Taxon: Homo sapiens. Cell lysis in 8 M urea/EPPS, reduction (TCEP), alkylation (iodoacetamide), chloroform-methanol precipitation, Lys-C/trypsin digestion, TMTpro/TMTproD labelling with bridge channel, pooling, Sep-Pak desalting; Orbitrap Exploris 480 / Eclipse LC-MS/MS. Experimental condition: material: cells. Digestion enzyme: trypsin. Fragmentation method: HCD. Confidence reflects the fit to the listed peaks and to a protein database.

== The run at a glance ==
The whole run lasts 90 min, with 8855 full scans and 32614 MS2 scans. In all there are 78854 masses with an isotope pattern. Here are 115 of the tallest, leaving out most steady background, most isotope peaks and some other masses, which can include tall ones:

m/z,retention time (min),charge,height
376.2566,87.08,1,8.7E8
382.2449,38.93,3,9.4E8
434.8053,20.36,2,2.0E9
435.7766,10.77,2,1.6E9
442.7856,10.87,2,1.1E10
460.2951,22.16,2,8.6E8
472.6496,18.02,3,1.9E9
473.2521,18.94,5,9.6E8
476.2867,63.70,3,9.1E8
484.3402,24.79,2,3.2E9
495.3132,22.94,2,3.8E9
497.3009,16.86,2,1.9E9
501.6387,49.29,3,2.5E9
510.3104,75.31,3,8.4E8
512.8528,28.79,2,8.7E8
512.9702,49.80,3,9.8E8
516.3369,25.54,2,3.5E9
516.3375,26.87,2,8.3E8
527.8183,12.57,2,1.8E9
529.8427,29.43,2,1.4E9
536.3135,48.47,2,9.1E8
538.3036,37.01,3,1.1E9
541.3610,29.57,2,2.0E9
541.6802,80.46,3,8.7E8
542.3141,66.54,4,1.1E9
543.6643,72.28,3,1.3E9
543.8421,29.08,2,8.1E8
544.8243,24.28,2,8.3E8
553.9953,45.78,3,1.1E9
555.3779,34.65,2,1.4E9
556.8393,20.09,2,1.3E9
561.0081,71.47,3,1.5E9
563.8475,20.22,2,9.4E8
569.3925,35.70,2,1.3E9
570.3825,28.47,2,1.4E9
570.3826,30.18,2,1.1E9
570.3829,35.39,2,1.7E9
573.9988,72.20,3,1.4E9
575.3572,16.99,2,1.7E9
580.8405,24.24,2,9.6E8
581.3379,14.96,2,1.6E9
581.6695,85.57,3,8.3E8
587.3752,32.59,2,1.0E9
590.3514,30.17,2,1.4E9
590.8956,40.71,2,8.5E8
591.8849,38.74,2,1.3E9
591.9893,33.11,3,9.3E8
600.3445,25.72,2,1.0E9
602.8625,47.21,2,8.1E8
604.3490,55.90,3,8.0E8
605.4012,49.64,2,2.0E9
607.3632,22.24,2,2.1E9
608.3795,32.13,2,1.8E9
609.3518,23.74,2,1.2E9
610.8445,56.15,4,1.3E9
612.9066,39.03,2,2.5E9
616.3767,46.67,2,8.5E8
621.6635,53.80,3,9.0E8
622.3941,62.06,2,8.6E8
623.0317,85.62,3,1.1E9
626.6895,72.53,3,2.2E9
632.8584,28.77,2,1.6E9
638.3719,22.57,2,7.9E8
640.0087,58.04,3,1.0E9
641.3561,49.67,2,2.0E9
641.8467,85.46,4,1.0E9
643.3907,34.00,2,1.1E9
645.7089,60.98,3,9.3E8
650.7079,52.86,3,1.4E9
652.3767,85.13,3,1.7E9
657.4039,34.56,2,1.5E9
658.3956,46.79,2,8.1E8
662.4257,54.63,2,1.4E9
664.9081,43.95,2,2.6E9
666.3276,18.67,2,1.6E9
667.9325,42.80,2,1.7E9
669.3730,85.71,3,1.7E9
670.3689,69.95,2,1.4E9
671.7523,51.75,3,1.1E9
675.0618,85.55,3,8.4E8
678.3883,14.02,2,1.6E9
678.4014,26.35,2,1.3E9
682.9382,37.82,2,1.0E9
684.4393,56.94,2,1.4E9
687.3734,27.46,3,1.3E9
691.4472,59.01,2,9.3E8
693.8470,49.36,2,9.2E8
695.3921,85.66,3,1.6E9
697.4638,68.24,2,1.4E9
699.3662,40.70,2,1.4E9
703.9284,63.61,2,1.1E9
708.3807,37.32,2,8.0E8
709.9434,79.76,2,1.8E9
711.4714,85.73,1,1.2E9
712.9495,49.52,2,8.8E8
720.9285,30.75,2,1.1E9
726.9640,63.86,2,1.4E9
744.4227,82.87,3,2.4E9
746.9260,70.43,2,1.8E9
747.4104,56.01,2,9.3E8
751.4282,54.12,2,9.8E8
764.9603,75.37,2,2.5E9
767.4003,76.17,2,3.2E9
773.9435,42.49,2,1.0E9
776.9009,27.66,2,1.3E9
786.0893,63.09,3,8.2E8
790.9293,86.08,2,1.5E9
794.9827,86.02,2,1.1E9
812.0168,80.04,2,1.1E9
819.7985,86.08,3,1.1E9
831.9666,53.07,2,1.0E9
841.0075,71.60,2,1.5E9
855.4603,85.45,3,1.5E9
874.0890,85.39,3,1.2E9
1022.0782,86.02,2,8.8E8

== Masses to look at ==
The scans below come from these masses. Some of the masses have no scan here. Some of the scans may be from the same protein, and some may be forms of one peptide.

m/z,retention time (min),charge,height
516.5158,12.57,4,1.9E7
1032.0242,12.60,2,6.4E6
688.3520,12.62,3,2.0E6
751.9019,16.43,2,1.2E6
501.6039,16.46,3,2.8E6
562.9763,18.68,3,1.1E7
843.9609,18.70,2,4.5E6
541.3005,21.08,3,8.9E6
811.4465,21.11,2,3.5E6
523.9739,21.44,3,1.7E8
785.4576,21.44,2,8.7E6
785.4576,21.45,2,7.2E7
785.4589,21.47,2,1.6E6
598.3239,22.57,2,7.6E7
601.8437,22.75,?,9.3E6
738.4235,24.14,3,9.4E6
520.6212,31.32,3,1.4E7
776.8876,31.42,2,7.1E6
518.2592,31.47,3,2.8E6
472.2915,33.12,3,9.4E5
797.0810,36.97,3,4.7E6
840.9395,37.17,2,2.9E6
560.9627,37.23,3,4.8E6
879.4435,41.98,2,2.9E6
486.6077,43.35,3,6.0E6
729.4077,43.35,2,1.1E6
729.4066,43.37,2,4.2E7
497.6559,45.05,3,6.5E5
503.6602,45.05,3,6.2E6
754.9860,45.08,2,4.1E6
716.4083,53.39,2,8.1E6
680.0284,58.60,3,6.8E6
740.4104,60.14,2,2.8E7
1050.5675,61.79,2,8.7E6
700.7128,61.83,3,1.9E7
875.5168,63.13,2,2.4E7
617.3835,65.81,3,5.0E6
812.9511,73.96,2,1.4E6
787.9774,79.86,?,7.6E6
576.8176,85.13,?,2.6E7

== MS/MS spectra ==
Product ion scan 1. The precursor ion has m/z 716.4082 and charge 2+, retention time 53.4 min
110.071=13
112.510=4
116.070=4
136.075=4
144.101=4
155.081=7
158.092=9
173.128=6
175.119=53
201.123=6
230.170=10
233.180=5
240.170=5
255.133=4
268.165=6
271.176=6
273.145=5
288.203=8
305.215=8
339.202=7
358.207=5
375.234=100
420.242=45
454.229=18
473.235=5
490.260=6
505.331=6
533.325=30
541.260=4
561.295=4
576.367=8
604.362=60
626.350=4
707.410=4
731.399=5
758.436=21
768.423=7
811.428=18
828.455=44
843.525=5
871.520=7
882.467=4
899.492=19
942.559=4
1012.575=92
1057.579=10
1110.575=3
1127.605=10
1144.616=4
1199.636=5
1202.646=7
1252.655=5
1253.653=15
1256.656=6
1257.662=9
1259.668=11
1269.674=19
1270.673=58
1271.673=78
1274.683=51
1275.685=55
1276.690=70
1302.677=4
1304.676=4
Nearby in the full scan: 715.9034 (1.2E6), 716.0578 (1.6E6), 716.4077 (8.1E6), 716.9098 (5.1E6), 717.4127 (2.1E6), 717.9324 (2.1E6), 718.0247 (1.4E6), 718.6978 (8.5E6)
Fragment assignments: {"155.081": "int PG", "158.092": "y1-NH3", "173.128": "int SL-CO", "175.119": "y1", "201.123": "int SL", "268.165": "int PGI", "271.176": "y2-NH3", "288.203": "y2", "305.215": "cleaved tag", "339.202": "int LAPG", "358.207": "y3-NH3", "375.234": "y3", "420.242": "b1", "454.229": "int PGIAD", "473.235": "y4-NH3", "490.260": "y4", "505.331": "a2", "533.325": "b2", "541.260": "int PGIADS", "561.295": "y5", "576.367": "a3", "604.362": "b3", "707.410": "precursor-H2O++", "731.399": "y7", "758.436": "b5", "811.428": "y8-NH3", "828.455": "y8", "843.525": "a6", "871.520": "b6", "882.467": "y9-NH3", "899.492": "y9", "942.559": "b7", "1012.575": "y10", "1057.579": "b8", "1144.616": "b9"}
Proposed peptides:
  [+304.2071]-DLAPGIADSLR [99%]

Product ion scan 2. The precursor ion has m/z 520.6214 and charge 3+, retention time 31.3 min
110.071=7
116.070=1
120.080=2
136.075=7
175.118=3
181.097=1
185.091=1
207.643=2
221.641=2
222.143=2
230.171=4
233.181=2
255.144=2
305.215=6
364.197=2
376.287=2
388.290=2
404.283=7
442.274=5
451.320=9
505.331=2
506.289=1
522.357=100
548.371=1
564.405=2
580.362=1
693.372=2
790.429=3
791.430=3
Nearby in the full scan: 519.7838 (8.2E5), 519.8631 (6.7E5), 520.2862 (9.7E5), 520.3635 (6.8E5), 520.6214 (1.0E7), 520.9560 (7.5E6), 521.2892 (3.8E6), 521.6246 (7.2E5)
Fragment assignments: {"110.071": "H immonium", "136.075": "Y immonium", "175.118": "y1", "221.641": "b1++", "255.144": "y2-NH3", "305.215": "cleaved tag", "442.274": "b1", "693.372": "b10++"}
Proposed peptides:
  [+304.2071]-HLTDPSYGIPR [60%]

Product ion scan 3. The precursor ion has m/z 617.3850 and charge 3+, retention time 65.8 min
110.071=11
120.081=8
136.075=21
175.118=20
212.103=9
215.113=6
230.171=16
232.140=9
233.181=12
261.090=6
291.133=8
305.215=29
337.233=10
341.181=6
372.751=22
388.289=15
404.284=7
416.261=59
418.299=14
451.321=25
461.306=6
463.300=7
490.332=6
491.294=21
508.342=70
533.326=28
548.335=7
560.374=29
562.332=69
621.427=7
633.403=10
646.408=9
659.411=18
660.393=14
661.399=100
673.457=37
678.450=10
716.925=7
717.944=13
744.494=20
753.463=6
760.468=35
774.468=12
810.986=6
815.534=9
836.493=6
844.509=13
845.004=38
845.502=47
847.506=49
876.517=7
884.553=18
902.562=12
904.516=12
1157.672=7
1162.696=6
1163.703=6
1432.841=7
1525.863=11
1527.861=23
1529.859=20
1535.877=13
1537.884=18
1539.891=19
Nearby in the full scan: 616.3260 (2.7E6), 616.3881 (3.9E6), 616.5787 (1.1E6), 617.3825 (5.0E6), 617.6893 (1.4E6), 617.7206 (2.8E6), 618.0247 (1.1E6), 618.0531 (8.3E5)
Fragment assignments: {"175.118": "y1", "215.113": "y2-NH3", "232.140": "y2", "305.215": "cleaved tag", "416.261": "y4", "418.299": "b1", "533.326": "b2", "646.408": "b3", "659.411": "y9++", "716.925": "y10++", "717.944": "b7++", "753.463": "b8++", "774.468": "b4", "1432.841": "y10"}
Proposed peptides:
  [+304.2071]-IDIQIK[+304.2071]DAIGR [99%]

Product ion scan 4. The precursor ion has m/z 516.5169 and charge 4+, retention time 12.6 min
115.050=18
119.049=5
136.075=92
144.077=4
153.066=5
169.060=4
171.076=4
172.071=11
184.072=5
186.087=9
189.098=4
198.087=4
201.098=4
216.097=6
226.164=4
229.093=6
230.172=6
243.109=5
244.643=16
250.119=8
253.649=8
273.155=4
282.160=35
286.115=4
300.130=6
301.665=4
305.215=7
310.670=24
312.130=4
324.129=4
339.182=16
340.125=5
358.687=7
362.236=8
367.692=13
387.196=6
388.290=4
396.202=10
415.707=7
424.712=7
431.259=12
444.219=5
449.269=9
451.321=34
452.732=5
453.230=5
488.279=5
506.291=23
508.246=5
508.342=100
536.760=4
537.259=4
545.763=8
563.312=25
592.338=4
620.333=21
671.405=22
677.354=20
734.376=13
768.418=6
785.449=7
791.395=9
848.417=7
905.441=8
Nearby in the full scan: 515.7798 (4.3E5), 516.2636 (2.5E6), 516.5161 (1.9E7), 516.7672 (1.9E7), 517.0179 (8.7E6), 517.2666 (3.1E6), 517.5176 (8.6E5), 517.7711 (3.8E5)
Fragment assignments: {"115.050": "int GG", "136.075": "Y immonium", "172.071": "int GGG", "186.087": "int GQ", "198.087": "int TN-H2O", "216.097": "int TN", "226.164": "y1++", "229.093": "int GGGG", "243.109": "int GGQ", "300.130": "int GGGQ", "305.215": "cleaved tag", "362.236": "b1", "431.259": "b2-H2O", "449.269": "b2", "451.321": "y1", "488.279": "b3-H2O", "506.291": "b3", "508.342": "y2", "563.312": "b4", "592.338": "a5", "620.333": "b5", "671.405": "y3", "677.354": "b6", "734.376": "b7", "768.418": "y4-NH3", "785.449": "y4", "791.395": "b8", "848.417": "b9", "905.441": "b10"}
Proposed peptides:
  [+304.2071]-GSGGGGGGGGQGSTNYGK[+304.2071] [99%]

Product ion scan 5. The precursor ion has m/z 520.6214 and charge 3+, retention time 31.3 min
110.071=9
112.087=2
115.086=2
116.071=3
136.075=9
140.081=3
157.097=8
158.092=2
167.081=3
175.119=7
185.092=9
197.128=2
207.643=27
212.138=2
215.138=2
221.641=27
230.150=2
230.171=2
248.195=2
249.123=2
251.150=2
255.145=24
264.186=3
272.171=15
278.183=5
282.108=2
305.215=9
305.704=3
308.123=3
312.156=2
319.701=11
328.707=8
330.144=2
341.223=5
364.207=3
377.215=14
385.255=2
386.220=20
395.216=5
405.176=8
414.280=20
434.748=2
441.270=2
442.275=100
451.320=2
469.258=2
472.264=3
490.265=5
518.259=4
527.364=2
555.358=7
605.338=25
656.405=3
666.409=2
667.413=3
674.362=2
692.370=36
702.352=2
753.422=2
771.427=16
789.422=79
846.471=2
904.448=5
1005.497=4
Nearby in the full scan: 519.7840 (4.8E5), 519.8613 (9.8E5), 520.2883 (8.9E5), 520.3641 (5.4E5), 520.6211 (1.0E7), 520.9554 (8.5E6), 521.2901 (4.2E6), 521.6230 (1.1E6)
Fragment assignments: {"110.071": "H immonium", "112.087": "R-NH3 immonium", "136.075": "Y immonium", "157.097": "int PS-CO", "158.092": "y1-NH3", "167.081": "int PS-H2O", "175.119": "y1", "185.092": "int PS", "197.128": "int LT-H2O", "215.138": "int LT", "221.641": "b1++", "255.145": "y2-NH3", "272.171": "y2", "278.183": "b2++", "305.215": "cleaved tag", "308.123": "int SYG", "319.701": "b3-H2O++", "328.707": "b3++", "377.215": "b4-H2O++", "385.255": "y3", "386.220": "b4++", "395.216": "y7++", "405.176": "int PSYG", "414.280": "a1", "434.748": "b5++", "442.275": "b1", "469.258": "b6-H2O++", "518.259": "int PSYGI", "527.364": "a2", "555.358": "b2", "605.338": "y5", "656.405": "b3", "674.362": "y6-H2O", "692.370": "y6", "753.422": "b4-H2O", "771.427": "b4", "789.422": "y7", "904.448": "y8", "1005.497": "y9"}
Proposed peptides:
  [+304.2071]-HLTDPSYGIPR [98%]

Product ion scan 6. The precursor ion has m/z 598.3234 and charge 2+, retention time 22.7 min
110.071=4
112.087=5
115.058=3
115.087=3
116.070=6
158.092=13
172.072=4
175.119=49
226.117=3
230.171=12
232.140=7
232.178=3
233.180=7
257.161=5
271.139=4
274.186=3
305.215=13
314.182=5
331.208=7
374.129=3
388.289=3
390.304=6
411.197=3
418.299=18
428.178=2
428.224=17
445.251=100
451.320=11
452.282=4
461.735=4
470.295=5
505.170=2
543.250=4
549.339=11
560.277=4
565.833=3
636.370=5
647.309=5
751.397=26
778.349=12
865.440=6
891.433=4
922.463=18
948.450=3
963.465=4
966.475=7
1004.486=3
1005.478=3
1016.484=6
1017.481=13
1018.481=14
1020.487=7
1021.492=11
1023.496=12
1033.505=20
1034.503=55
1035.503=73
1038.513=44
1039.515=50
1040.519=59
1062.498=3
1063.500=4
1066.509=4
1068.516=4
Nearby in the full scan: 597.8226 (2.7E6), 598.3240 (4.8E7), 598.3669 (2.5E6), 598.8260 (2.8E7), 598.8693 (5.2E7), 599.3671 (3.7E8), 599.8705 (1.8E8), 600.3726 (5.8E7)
Fragment assignments: {"112.087": "R-NH3 immonium", "158.092": "y1-NH3", "175.119": "y1", "257.161": "y2-NH3", "271.139": "int NGV", "274.186": "y2", "305.215": "cleaved tag", "314.182": "y3-NH3", "331.208": "y3", "374.129": "int SDNG", "390.304": "a1", "418.299": "b1", "428.224": "y4-NH3", "445.251": "y4", "543.250": "y5-NH3", "549.339": "b2", "560.277": "y5", "636.370": "b3", "647.309": "y6", "751.397": "b4", "778.349": "y7", "865.440": "b5", "922.463": "b6"}
Proposed peptides:
  [+304.2071]-LMSDNGVR [99%]

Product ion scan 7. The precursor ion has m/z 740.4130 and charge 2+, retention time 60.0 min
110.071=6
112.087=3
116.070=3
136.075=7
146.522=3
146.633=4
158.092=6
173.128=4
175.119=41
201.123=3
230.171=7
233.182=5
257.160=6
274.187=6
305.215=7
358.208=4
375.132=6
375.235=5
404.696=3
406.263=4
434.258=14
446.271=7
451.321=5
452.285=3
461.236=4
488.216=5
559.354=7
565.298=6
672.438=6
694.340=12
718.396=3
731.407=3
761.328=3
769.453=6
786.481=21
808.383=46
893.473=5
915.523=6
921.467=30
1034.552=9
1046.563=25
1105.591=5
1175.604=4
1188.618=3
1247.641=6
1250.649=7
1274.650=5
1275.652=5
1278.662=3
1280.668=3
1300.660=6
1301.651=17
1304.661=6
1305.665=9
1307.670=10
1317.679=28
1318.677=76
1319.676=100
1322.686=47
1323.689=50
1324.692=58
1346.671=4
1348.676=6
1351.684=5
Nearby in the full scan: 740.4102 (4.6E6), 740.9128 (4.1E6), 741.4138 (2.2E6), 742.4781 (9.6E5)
Fragment assignments: {"112.087": "R-NH3 immonium", "158.092": "y1-NH3", "175.119": "y1", "257.160": "y2-NH3", "274.187": "y2", "305.215": "cleaved tag", "358.208": "y3-NH3", "375.132": "int MEN", "375.235": "y3", "406.263": "a1", "434.258": "b1", "446.271": "y4", "488.216": "int MENI", "559.354": "y5", "565.298": "b2", "672.438": "y6", "694.340": "b3", "731.407": "precursor-H2O++", "769.453": "y7-NH3", "786.481": "y7", "808.383": "b4", "893.473": "a5", "915.523": "y8", "921.467": "b5", "1034.552": "b6", "1046.563": "y9", "1105.591": "b7", "1188.618": "b8-H2O"}
Proposed peptides:
  [+304.2071]-EMENIIATVR [99%]

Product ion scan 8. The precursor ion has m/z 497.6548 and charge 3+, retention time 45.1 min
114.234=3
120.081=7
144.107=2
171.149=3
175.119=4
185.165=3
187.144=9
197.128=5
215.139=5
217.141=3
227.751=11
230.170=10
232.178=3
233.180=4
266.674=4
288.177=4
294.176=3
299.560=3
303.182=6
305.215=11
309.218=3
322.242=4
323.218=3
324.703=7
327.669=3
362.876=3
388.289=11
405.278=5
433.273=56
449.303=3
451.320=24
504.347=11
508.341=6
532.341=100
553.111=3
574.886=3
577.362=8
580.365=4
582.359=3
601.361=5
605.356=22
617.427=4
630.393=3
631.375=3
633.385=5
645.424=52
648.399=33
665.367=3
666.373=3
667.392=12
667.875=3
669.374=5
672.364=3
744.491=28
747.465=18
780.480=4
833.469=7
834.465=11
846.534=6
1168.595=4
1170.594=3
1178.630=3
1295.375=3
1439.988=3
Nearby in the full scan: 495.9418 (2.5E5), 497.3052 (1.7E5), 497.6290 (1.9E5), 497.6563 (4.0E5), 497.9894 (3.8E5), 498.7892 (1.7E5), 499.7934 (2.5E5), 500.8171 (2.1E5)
Fragment assignments: {"305.215": "cleaved tag", "324.703": "y4++", "405.278": "a1", "433.273": "b1", "451.320": "y1", "504.347": "a2", "508.341": "y2", "532.341": "b2", "577.362": "y3", "617.427": "a3", "630.393": "y4-H2O", "631.375": "y4-NH3", "645.424": "b3", "648.399": "y4", "744.491": "b4", "747.465": "y5", "846.534": "y6"}
Proposed peptides:
  [+304.2071]-QVIVVAS[-18.0106]GK[+304.2071] [90%]

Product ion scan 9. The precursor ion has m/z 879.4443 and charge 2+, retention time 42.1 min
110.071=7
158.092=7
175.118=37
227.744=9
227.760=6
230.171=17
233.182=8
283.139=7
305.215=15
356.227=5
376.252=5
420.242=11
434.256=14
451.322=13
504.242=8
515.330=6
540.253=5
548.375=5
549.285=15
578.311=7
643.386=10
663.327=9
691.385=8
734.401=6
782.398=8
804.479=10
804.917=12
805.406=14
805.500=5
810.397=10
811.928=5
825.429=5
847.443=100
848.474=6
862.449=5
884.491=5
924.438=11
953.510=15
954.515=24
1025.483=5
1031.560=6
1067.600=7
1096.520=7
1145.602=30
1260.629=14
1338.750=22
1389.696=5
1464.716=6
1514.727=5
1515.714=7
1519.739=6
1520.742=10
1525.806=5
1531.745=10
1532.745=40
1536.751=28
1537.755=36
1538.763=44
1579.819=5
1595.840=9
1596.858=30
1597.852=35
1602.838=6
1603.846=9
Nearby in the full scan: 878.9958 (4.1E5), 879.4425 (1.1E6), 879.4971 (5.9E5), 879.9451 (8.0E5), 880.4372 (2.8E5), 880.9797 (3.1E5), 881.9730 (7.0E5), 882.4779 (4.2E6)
Fragment assignments: {"158.092": "y1-NH3", "175.118": "y1", "305.215": "cleaved tag", "434.256": "b1", "515.330": "y4", "549.285": "b2", "663.327": "b3", "782.398": "a4", "810.397": "b4", "847.443": "precursor-CH4SO++", "884.491": "y8-CH4SO", "924.438": "b5", "1025.483": "b6", "1031.560": "y9-CH4SO", "1096.520": "b7", "1145.602": "y10-CH4SO", "1260.629": "y11-CH4SO"}
Proposed peptides:
  [+304.2071]-EDNFNTAM[+15.9949]QVLR [90%]

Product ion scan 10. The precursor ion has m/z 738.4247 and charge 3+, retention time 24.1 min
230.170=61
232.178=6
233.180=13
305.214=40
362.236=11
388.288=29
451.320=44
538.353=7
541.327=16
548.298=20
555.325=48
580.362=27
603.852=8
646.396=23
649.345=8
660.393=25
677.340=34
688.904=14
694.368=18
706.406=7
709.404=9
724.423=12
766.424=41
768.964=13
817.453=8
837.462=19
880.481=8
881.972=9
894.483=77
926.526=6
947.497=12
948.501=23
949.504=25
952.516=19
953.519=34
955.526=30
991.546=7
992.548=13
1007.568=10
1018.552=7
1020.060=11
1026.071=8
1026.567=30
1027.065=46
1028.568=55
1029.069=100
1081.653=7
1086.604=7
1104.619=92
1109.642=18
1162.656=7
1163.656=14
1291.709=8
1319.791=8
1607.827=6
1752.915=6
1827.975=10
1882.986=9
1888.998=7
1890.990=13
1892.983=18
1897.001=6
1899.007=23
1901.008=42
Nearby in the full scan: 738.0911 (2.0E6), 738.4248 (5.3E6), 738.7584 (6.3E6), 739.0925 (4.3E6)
Fragment assignments: {"305.214": "cleaved tag", "362.236": "b1", "451.320": "y1", "548.298": "b3", "555.325": "b5++", "580.362": "y2", "603.852": "b6++", "649.345": "a4", "660.393": "b7++", "677.340": "b4", "688.904": "b8++", "709.404": "y3", "724.423": "b9++", "766.424": "y4", "768.964": "y9++", "817.453": "b11++", "837.462": "y5", "881.972": "b12++", "894.483": "y6", "1007.568": "y7", "1081.653": "a5", "1086.604": "y8-H2O", "1104.619": "y8", "1109.642": "b5"}
Proposed peptides:
  [+304.2071]-GGEEK[+304.2071]PIGAGEEK[+304.2071] [99%]

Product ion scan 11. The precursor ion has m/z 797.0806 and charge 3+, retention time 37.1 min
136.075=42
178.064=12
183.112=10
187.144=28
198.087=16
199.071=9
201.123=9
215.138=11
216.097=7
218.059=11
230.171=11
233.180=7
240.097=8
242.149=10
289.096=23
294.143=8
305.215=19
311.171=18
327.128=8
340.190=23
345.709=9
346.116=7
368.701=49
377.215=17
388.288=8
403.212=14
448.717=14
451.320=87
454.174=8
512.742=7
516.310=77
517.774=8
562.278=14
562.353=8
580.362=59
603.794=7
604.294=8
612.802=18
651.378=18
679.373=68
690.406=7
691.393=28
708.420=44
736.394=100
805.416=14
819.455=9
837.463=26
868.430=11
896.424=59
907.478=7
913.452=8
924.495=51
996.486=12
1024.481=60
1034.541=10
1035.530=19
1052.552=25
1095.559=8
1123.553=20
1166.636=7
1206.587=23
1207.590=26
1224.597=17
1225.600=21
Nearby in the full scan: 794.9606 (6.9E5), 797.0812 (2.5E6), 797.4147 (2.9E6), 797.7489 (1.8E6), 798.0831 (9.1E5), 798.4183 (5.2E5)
Fragment assignments: {"136.075": "Y immonium", "183.112": "int VT-H2O", "187.144": "int TI-CO", "198.087": "int QS-H2O", "201.123": "int VT", "215.138": "int TI", "216.097": "int QS", "218.059": "int GC[+57.0215]", "242.149": "int IQ", "289.096": "int C[+57.0215]Q", "305.215": "cleaved tag", "345.709": "y3-H2O++", "346.116": "int GC[+57.0215]Q", "451.320": "y1", "516.310": "b2", "517.774": "y6-H2O++", "562.353": "y2-H2O", "580.362": "y2", "651.378": "a3", "679.373": "b3", "690.406": "y3-H2O", "691.393": "y3-NH3", "708.420": "y3", "736.394": "b4", "819.455": "y4-H2O", "837.463": "y4", "868.430": "a5", "896.424": "b5", "924.495": "y5", "996.486": "a6", "1024.481": "b6", "1034.541": "y6-H2O", "1035.530": "y6-NH3", "1052.552": "y6", "1095.559": "a7", "1123.553": "b7", "1206.587": "b8-H2O", "1207.590": "b8-H2O isotope", "1224.597": "b8", "1225.600": "b8 isotope"}
Proposed peptides:
  [+304.2071]-PNYGC[+57.0215]QVTIQSEQEK[+304.2071] [99%]

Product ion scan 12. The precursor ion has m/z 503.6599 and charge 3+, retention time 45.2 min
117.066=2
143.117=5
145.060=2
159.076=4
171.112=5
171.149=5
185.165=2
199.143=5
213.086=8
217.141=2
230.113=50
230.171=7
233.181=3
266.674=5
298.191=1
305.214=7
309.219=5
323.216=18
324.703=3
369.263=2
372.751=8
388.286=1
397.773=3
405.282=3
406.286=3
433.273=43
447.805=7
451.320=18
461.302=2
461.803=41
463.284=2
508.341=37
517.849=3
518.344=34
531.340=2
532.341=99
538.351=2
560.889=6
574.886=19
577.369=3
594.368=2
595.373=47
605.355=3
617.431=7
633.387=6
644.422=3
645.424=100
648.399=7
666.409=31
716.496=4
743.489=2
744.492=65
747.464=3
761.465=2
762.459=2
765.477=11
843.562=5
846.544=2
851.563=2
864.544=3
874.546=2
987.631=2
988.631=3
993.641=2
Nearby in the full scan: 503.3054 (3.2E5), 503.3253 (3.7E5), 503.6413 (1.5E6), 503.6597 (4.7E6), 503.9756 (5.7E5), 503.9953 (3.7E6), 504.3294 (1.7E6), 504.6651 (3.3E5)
Relative to scan 8, the neutral mass is about 18.02 Da heavier. Shared peaks include scan 8's b1, b2, b3, b4, y1 and y2. Shifted by that mass: scan 8's y3 to 595.373, y4 to 666.409, y5 to 765.477, y6 to 864.544.
Fragment assignments: {"117.066": "int SG-CO", "143.117": "int VA-CO", "145.060": "int SG", "159.076": "int AS", "171.112": "int VA", "171.149": "int VV-CO", "199.143": "int VV", "298.191": "y3++", "305.214": "cleaved tag", "324.703": "y4-H2O++", "433.273": "b1", "451.320": "y1", "508.341": "y2", "532.341": "b2", "595.373": "y3", "617.431": "a3", "645.424": "b3", "648.399": "y4-H2O", "666.409": "y4", "716.496": "a4", "744.492": "b4", "747.464": "y5-H2O", "765.477": "y5", "843.562": "b5", "846.544": "y6-H2O", "864.544": "y6"}
Proposed peptides:
  [+304.2071]-QVIVVASGK[+304.2071] [99%]

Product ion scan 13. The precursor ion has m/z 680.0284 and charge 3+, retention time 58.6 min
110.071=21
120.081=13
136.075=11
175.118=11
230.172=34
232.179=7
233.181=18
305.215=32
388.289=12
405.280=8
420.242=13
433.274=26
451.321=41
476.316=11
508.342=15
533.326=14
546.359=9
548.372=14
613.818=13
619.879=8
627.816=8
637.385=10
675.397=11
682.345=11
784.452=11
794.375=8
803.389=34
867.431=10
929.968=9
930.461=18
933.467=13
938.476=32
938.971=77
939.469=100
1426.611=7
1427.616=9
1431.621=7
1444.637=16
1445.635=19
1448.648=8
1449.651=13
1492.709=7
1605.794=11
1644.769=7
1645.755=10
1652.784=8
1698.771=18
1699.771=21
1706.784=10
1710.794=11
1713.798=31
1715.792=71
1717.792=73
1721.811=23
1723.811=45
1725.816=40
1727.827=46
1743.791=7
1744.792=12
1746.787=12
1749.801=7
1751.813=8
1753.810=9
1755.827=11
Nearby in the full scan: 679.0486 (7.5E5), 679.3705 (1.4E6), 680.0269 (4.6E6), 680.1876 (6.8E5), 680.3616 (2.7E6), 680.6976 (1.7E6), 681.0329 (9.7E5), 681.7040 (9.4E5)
Fragment assignments: {"120.081": "F immonium", "305.215": "cleaved tag", "405.280": "a1", "433.274": "b1", "451.321": "y1", "546.359": "b2", "637.385": "y3", "675.397": "b3", "682.345": "y9++", "784.452": "y4"}
Proposed peptides:
  [+304.2071]-QLENSLNEFGEK[+304.2071] with a sodium ion in place of a proton (+21.982 Da) (unlocalised) [40%]

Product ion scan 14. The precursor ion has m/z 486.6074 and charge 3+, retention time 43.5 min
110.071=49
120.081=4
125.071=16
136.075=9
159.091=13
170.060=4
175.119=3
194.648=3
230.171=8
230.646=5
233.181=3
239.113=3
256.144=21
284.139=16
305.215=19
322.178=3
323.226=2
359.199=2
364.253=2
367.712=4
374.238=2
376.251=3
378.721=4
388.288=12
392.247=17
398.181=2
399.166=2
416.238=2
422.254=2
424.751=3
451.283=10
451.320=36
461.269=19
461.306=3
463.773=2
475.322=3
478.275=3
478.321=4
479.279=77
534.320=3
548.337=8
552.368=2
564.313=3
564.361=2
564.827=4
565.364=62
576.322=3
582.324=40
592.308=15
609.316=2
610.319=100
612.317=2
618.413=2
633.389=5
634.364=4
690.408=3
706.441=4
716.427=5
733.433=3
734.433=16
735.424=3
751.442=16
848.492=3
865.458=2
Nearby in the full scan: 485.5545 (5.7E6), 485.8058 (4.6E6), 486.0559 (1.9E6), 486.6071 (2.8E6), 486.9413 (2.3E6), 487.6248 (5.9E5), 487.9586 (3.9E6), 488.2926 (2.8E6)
Fragment assignments: {"159.091": "W immonium", "256.144": "int PW-CO", "284.139": "int PW", "305.215": "cleaved tag", "364.253": "a1", "367.712": "y3-NH3++", "392.247": "b1", "398.181": "int PWN", "416.238": "y4-NH3++", "424.751": "y4++", "451.283": "a2", "451.320": "y1", "461.269": "b2-H2O", "479.279": "b2", "548.337": "y2-NH3", "565.364": "y2", "582.324": "a3", "592.308": "b3-H2O", "610.319": "b3", "733.433": "y3-H2O", "751.442": "y3", "848.492": "y4"}
Proposed peptides:
  [+304.2071]-SSMPWNK[+304.2071] [99%]

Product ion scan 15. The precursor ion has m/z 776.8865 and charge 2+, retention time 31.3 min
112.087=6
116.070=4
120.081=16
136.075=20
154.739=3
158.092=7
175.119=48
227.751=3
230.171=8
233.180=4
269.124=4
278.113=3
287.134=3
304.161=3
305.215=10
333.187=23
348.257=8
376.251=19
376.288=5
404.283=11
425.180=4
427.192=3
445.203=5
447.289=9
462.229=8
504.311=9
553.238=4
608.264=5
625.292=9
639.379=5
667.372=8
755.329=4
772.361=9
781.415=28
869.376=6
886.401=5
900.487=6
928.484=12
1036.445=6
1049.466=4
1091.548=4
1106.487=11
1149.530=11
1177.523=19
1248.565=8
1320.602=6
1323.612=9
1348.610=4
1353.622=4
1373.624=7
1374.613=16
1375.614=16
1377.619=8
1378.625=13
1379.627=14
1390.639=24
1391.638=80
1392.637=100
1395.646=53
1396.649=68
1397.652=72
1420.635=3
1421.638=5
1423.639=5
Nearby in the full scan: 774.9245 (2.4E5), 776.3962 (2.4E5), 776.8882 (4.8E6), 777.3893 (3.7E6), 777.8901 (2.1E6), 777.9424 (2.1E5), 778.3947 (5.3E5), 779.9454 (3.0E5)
Fragment assignments: {"112.087": "R-NH3 immonium", "120.081": "F immonium", "136.075": "Y immonium", "158.092": "y1-NH3", "175.119": "y1", "287.134": "y2-NH3", "304.161": "y2", "305.215": "cleaved tag", "348.257": "a1", "376.251": "b1", "425.180": "int YNF", "445.203": "y4-NH3", "447.289": "b2", "462.229": "y4", "504.311": "b3", "608.264": "y5-NH3", "625.292": "y5", "639.379": "a4", "667.372": "b4", "755.329": "y6-NH3", "772.361": "y6", "781.415": "b5", "869.376": "y7-NH3", "886.401": "y7", "900.487": "a6", "928.484": "b6", "1049.466": "y8", "1091.548": "b7", "1106.487": "y9", "1177.523": "y10"}
Proposed peptides:
  [+304.2071]-AAGYNFYGTER [99%]

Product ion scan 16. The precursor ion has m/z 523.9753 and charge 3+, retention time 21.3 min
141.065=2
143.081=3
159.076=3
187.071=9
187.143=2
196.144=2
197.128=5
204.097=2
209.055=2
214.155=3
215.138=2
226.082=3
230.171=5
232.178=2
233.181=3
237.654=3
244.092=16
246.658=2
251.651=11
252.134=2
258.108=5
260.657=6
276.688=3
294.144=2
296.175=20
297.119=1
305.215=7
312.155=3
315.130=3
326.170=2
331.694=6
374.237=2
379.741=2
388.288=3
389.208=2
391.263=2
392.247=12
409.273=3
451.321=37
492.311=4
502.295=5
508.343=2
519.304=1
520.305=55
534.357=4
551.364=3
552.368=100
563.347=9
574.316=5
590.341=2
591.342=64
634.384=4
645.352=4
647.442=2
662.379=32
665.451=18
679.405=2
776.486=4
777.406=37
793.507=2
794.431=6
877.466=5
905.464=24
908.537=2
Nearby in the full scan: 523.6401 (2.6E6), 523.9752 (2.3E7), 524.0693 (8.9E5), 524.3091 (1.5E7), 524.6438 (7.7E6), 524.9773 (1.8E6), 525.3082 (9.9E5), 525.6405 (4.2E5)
Fragment assignments: {"143.081": "int AA", "159.076": "int AD-CO", "187.071": "int AD", "187.143": "int IT-CO", "197.128": "int IT-H2O", "215.138": "int IT", "244.092": "int DQ", "258.108": "int AAD", "276.688": "y2++", "305.215": "cleaved tag", "315.130": "int ADQ", "392.247": "b1", "451.321": "y1", "492.311": "a2", "502.295": "b2-H2O", "520.305": "b2", "534.357": "y2-H2O", "552.368": "y2", "563.347": "a3", "574.316": "b3-NH3", "591.342": "b3", "634.384": "a4", "645.352": "b4-NH3", "647.442": "y3-H2O", "662.379": "b4", "665.451": "y3", "776.486": "y4-NH3", "777.406": "b5", "793.507": "y4", "877.466": "a6", "905.464": "b6", "908.537": "y5"}
Proposed peptides:
  [+304.2071]-SQAADQITK[+304.2071] [99%]

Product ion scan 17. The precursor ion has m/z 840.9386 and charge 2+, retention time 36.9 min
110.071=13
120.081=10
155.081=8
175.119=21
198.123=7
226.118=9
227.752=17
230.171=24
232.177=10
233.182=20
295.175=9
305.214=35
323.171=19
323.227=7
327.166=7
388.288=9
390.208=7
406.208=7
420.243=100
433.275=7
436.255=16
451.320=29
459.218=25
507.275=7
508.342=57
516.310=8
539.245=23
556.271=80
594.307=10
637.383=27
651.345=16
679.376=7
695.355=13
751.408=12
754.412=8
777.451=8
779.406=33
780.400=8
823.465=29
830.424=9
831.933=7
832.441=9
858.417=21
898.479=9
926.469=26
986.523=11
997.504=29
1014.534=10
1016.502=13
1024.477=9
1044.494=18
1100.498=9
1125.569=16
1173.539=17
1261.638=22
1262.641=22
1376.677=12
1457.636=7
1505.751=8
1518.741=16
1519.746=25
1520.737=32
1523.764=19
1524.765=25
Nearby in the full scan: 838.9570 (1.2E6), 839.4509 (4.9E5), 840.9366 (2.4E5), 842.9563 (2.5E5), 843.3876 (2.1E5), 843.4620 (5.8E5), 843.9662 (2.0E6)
Fragment assignments: {"305.214": "cleaved tag", "420.243": "b1", "451.320": "y1", "507.275": "b2", "508.342": "y2", "594.307": "b3", "637.383": "y3", "695.355": "b4", "823.465": "y4", "830.424": "a5", "831.933": "precursor-H2O++", "832.441": "precursor-H2O++ isotope", "858.417": "b5", "986.523": "y5", "1016.502": "a6", "1044.494": "b6", "1173.539": "b7", "1261.638": "y8", "1262.641": "y8 isotope"}
Proposed peptides:
  [+304.2071]-N[+0.9840]SSTYWEGK[+304.2071] [99%]

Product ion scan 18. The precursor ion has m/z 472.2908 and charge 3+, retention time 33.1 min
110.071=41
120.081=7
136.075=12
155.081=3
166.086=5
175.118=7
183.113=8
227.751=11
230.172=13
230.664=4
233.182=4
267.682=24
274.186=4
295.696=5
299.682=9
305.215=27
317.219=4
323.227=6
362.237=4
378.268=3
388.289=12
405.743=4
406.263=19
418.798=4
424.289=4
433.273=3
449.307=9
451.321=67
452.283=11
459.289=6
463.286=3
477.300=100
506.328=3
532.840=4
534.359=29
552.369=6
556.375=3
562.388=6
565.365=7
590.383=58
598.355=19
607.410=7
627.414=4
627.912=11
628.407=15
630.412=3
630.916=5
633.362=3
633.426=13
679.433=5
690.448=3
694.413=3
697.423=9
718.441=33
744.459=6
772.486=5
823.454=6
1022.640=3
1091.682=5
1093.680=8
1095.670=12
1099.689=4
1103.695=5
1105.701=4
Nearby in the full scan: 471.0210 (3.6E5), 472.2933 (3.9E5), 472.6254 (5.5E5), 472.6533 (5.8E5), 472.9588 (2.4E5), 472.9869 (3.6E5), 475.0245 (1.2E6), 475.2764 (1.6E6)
Fragment assignments: {"267.682": "y2-CH4SO++", "299.682": "y2++", "305.215": "cleaved tag", "378.268": "a1", "406.263": "b1", "449.307": "a2", "451.321": "y1", "459.289": "b2-H2O", "477.300": "b2", "534.359": "y2-CH4SO", "562.388": "a3", "590.383": "b3", "598.355": "y2", "633.426": "y3-CH4SO", "690.448": "a4", "697.423": "y3", "718.441": "b4"}
Proposed peptides:
  [+304.2071]-TALQVM[+15.9949]K[+304.2071] [99%]

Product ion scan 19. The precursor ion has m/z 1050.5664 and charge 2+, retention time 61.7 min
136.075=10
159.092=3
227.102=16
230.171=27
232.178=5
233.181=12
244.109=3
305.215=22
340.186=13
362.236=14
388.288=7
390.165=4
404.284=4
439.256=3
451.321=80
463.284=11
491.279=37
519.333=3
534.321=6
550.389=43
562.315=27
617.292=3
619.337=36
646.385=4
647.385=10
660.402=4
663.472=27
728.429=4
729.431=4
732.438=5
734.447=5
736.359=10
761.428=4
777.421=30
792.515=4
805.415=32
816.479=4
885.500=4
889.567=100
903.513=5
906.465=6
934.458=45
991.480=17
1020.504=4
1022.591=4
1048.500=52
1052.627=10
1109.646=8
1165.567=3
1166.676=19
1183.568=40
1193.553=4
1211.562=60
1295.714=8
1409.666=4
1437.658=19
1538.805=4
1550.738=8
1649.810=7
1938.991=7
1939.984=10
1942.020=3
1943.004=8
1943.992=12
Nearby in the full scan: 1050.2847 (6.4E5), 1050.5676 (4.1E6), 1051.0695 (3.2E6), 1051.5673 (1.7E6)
Fragment assignments: {"136.075": "Y immonium", "159.092": "W immonium", "227.102": "int PE", "244.109": "int GW", "305.215": "cleaved tag", "340.186": "int PEI", "362.236": "b1", "390.165": "int YPE", "439.256": "int PEIV", "451.321": "y1", "463.284": "a2", "491.279": "b2", "534.321": "a3", "550.389": "y2", "562.315": "b3", "619.337": "b4", "663.472": "y3", "777.421": "a5", "792.515": "y4", "805.415": "b5", "889.567": "y5", "906.465": "a6", "934.458": "b6", "991.480": "b7", "1020.504": "a8", "1048.500": "b8", "1052.627": "y6", "1109.646": "y7", "1166.676": "y8", "1183.568": "a9", "1193.553": "b9-H2O", "1211.562": "b9", "1295.714": "y9", "1409.666": "a11", "1437.658": "b11", "1538.805": "y11", "1550.738": "b12", "1649.810": "b13"}
Proposed peptides:
  [+304.2071]-GEAGWEGGYPEIVK[+304.2071] [99%]

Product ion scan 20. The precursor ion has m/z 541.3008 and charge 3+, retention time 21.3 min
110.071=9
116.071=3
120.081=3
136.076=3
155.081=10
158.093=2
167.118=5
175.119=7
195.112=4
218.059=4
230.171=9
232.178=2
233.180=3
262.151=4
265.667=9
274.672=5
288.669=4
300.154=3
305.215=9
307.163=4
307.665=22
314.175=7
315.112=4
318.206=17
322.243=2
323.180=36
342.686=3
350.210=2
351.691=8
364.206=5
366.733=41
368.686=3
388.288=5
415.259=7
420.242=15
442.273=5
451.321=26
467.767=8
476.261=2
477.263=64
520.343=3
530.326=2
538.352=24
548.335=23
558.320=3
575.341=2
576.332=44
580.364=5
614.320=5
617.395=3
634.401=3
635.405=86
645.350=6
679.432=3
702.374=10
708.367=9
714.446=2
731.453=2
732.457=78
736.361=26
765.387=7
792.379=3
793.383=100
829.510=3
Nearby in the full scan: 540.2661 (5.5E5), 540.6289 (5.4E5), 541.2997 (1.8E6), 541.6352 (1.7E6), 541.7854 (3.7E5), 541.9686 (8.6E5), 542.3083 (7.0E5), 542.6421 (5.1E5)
Fragment assignments: {"155.081": "int GP", "167.118": "int PP-CO", "195.112": "int PP", "218.059": "int C[+57.0215]G", "305.215": "cleaved tag", "315.112": "int C[+57.0215]GP", "318.206": "y3++", "366.733": "y4++", "415.259": "y5++", "420.242": "b1", "451.321": "y1", "477.263": "b2", "520.343": "y2-H2O", "538.352": "y2", "548.335": "a3", "558.320": "b3-H2O", "576.332": "b3", "617.395": "y3-H2O", "635.405": "y3", "708.367": "a4", "714.446": "y4-H2O", "732.457": "y4", "736.361": "b4", "765.387": "a5", "793.383": "b5", "829.510": "y5"}
Proposed peptides:
  [+304.2071]-DGVC[+57.0215]GPPPSK[+304.2071] [99%]

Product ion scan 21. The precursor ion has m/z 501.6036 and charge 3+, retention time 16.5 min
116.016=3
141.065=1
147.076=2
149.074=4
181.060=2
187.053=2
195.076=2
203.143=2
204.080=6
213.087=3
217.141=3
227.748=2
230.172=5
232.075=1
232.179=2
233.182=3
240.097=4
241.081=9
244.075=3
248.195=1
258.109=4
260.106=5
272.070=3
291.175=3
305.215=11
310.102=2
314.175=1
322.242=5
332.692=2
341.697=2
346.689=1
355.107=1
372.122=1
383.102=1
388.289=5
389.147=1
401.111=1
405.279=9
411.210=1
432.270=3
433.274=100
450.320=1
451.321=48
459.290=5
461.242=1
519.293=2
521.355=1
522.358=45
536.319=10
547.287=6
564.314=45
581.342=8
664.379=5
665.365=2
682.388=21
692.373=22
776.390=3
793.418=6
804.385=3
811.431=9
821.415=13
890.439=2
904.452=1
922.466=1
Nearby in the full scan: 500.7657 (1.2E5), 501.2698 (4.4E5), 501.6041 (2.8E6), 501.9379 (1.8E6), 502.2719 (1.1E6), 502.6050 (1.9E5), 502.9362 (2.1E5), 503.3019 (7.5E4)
Fragment assignments: {"204.080": "int C[+57.0215]A-CO", "232.075": "int C[+57.0215]A", "240.097": "int QE-H2O", "258.109": "int QE", "260.106": "int MQ", "305.215": "cleaved tag", "341.697": "y3++", "389.147": "int MQE", "405.279": "a1", "433.274": "b1", "451.321": "y1", "461.242": "y5-H2O++", "522.358": "y2", "536.319": "a2", "547.287": "b2-NH3", "564.314": "b2", "664.379": "a3", "665.365": "y3-NH3", "682.388": "y3", "692.373": "b3", "793.418": "y4-H2O", "804.385": "b4-NH3", "811.431": "y4", "821.415": "b4", "922.466": "y5-NH3"}
Proposed peptides:
  [+304.2071]-QMQEC[+57.0215]AK[+304.2071] [99%]

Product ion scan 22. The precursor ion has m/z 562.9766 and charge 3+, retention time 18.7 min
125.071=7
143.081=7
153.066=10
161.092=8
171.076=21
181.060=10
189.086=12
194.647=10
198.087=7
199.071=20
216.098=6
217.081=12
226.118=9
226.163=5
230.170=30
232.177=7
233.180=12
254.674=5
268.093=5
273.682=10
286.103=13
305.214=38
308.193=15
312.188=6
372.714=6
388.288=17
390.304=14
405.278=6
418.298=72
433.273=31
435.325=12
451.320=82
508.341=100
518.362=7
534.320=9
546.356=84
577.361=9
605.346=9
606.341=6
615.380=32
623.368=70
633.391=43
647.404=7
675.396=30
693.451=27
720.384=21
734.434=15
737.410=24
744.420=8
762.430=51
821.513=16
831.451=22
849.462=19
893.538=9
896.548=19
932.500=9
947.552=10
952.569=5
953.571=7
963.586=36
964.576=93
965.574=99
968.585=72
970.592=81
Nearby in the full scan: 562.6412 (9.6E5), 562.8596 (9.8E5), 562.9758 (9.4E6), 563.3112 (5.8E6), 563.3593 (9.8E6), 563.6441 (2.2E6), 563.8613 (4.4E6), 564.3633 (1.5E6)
Fragment assignments: {"161.092": "int ST-CO", "171.076": "int ST-H2O", "189.086": "int ST", "198.087": "int QS-H2O", "199.071": "int SE-H2O", "216.098": "int QS", "217.081": "int SE", "226.163": "y1++", "254.674": "y2++", "305.214": "cleaved tag", "312.188": "y3++", "390.304": "a1", "418.298": "b1", "451.320": "y1", "508.341": "y2", "518.362": "a2", "546.356": "b2", "606.341": "y3-NH3", "615.380": "b3-H2O", "623.368": "y3", "633.391": "b3", "720.384": "y4-NH3", "734.434": "a4", "737.410": "y4", "744.420": "b4-H2O", "762.430": "b4", "831.451": "b5-H2O", "849.462": "b5", "932.500": "b6-H2O"}
Proposed peptides:
  [+304.2071]-LQSESTNN[+0.9840]GK[+304.2071] [99%]

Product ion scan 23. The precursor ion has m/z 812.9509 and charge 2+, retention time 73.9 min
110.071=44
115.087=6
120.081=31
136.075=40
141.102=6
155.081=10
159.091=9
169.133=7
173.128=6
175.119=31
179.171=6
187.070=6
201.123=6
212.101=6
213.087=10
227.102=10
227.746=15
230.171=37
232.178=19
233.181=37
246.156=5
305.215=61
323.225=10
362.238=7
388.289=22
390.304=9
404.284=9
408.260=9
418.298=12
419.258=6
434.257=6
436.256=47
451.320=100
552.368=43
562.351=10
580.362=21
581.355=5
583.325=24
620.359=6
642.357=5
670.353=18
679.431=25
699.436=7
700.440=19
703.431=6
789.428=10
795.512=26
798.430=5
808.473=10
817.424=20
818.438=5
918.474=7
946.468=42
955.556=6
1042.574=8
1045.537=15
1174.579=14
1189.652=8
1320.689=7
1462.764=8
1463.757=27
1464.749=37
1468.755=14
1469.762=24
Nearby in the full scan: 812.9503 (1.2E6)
Fragment assignments: {"120.081": "F immonium", "305.215": "cleaved tag", "408.260": "a1", "436.256": "b1", "451.320": "y1", "562.351": "y2-H2O", "580.362": "y2", "583.325": "b2", "642.357": "a3", "670.353": "b3", "679.431": "y3", "789.428": "a4", "808.473": "y4", "817.424": "b4", "918.474": "a5", "946.468": "b5", "1042.574": "y6", "1045.537": "b6", "1174.579": "b7", "1189.652": "y7"}
Proposed peptides:
  [+304.2071]-MFSFEVEK[+304.2071] [99%]

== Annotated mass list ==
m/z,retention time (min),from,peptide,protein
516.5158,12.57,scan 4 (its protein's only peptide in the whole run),[+304.2071]-GSGGGGGGGGQGSTNYGK[+304.2071],HNRNPAB (rests on one peptide)
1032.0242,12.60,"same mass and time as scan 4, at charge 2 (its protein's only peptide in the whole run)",[+304.2071]-GSGGGGGGGGQGSTNYGK[+304.2071],HNRNPAB (rests on one peptide)
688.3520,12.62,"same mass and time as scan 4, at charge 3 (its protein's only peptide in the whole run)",[+304.2071]-GSGGGGGGGGQGSTNYGK[+304.2071],HNRNPAB (rests on one peptide)
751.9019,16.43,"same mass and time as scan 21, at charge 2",[+304.2071]-QMQEC[+57.0215]AK[+304.2071],MTREX
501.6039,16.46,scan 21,[+304.2071]-QMQEC[+57.0215]AK[+304.2071],MTREX
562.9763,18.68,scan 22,[+304.2071]-LQSESTNN[+0.9840]GK[+304.2071],MTREX
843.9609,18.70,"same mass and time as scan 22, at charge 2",[+304.2071]-LQSESTNN[+0.9840]GK[+304.2071],MTREX
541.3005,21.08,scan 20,[+304.2071]-DGVC[+57.0215]GPPPSK[+304.2071],NSUN2
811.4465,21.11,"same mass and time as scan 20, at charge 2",[+304.2071]-DGVC[+57.0215]GPPPSK[+304.2071],NSUN2
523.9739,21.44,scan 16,[+304.2071]-SQAADQITK[+304.2071],SUCLG2
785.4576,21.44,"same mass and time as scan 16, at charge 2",[+304.2071]-SQAADQITK[+304.2071],SUCLG2
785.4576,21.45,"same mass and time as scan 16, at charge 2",[+304.2071]-SQAADQITK[+304.2071],SUCLG2
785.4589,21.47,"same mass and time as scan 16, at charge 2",[+304.2071]-SQAADQITK[+304.2071],SUCLG2
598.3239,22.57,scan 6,[+304.2071]-LMSDNGVR,SUCLG2
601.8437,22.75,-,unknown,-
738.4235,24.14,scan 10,[+304.2071]-GGEEK[+304.2071]PIGAGEEK[+304.2071],TARS1
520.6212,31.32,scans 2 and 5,[+304.2071]-HLTDPSYGIPR,POLR1B
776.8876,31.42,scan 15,[+304.2071]-AAGYNFYGTER,POLR1B
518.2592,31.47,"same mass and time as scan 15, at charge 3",[+304.2071]-AAGYNFYGTER,POLR1B
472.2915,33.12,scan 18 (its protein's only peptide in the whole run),[+304.2071]-TALQVM[+15.9949]K[+304.2071],CDKN2C (rests on one peptide)
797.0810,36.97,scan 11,[+304.2071]-PNYGC[+57.0215]QVTIQSEQEK[+304.2071],ASCC3
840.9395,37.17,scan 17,[+304.2071]-N[+0.9840]SSTYWEGK[+304.2071],TARS1
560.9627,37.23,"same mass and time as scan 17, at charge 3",[+304.2071]-N[+0.9840]SSTYWEGK[+304.2071],TARS1
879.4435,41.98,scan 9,[+304.2071]-EDNFNTAM[+15.9949]QVLR,MTREX
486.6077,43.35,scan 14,[+304.2071]-SSMPWNK[+304.2071],NSUN2
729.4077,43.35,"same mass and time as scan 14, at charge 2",[+304.2071]-SSMPWNK[+304.2071],NSUN2
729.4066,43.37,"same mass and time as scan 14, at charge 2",[+304.2071]-SSMPWNK[+304.2071],NSUN2
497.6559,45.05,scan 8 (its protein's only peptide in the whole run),[+304.2071]-QVIVVAS[-18.0106]GK[+304.2071],NUBPL (rests on one peptide)
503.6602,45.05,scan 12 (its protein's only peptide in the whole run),[+304.2071]-QVIVVASGK[+304.2071],NUBPL (rests on one peptide)
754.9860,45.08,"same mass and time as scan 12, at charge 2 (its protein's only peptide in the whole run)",[+304.2071]-QVIVVASGK[+304.2071],NUBPL (rests on one peptide)
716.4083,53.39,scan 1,[+304.2071]-DLAPGIADSLR,POLR1B
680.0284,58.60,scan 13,[+304.2071]-QLENSLNEFGEK[+304.2071] + a sodium ion in place of a proton (+21.982 Da) (site open) (only a guess),"TARS1, if the peptide is right"
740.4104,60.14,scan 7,[+304.2071]-EMENIIATVR,ASCC3
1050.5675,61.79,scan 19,[+304.2071]-GEAGWEGGYPEIVK[+304.2071],NSUN2
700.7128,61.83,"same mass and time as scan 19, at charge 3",[+304.2071]-GEAGWEGGYPEIVK[+304.2071],NSUN2
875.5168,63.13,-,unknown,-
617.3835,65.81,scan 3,[+304.2071]-IDIQIK[+304.2071]DAIGR,TARS1
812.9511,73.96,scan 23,[+304.2071]-MFSFEVEK[+304.2071],TARS1
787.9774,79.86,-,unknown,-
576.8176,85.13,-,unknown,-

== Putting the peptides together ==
- Scans 1, 5 and 15: 3 peptides of DNA-directed RNA polymerase I subunit RPA2 (POLR1B, Q9H9Y6). These scans cover residues 18-28, 569-579 and 968-978 of its 1135 residues. Scan 2 may belong here too.
- Scans 3, 10, 17 and 23: 4 peptides of Threonine--tRNA ligase 1, cytoplasmic (TARS1, P26639). These scans cover residues 14-26, 280-288, 396-403 and 544-554 of its 723 residues. Scan 13 may belong here too.
- Scans 6 and 16: 2 peptides of Succinate--CoA ligase [GDP-forming] subunit beta, mitochondrial (SUCLG2, Q96I99). These scans cover residues 48-55 and 219-227 of its 432 residues.
- Scans 7 and 11: 2 peptides of Activating signal cointegrator 1 complex subunit 3 (ASCC3, Q8N3C0). These scans cover residues 320-334 and 1595-1604 of its 2202 residues.
- Scans 9, 21 and 22: 3 peptides of Exosome RNA helicase MTR4 (MTREX, P42285). These scans cover residues 52-61, 340-351 and 934-940 of its 1042 residues.
- Scans 14, 19 and 20: 3 peptides of RNA cytosine C(5)-methyltransferase NSUN2 (NSUN2, Q08J23). These scans cover residues 30-43, 431-437 and 499-508 of its 767 residues.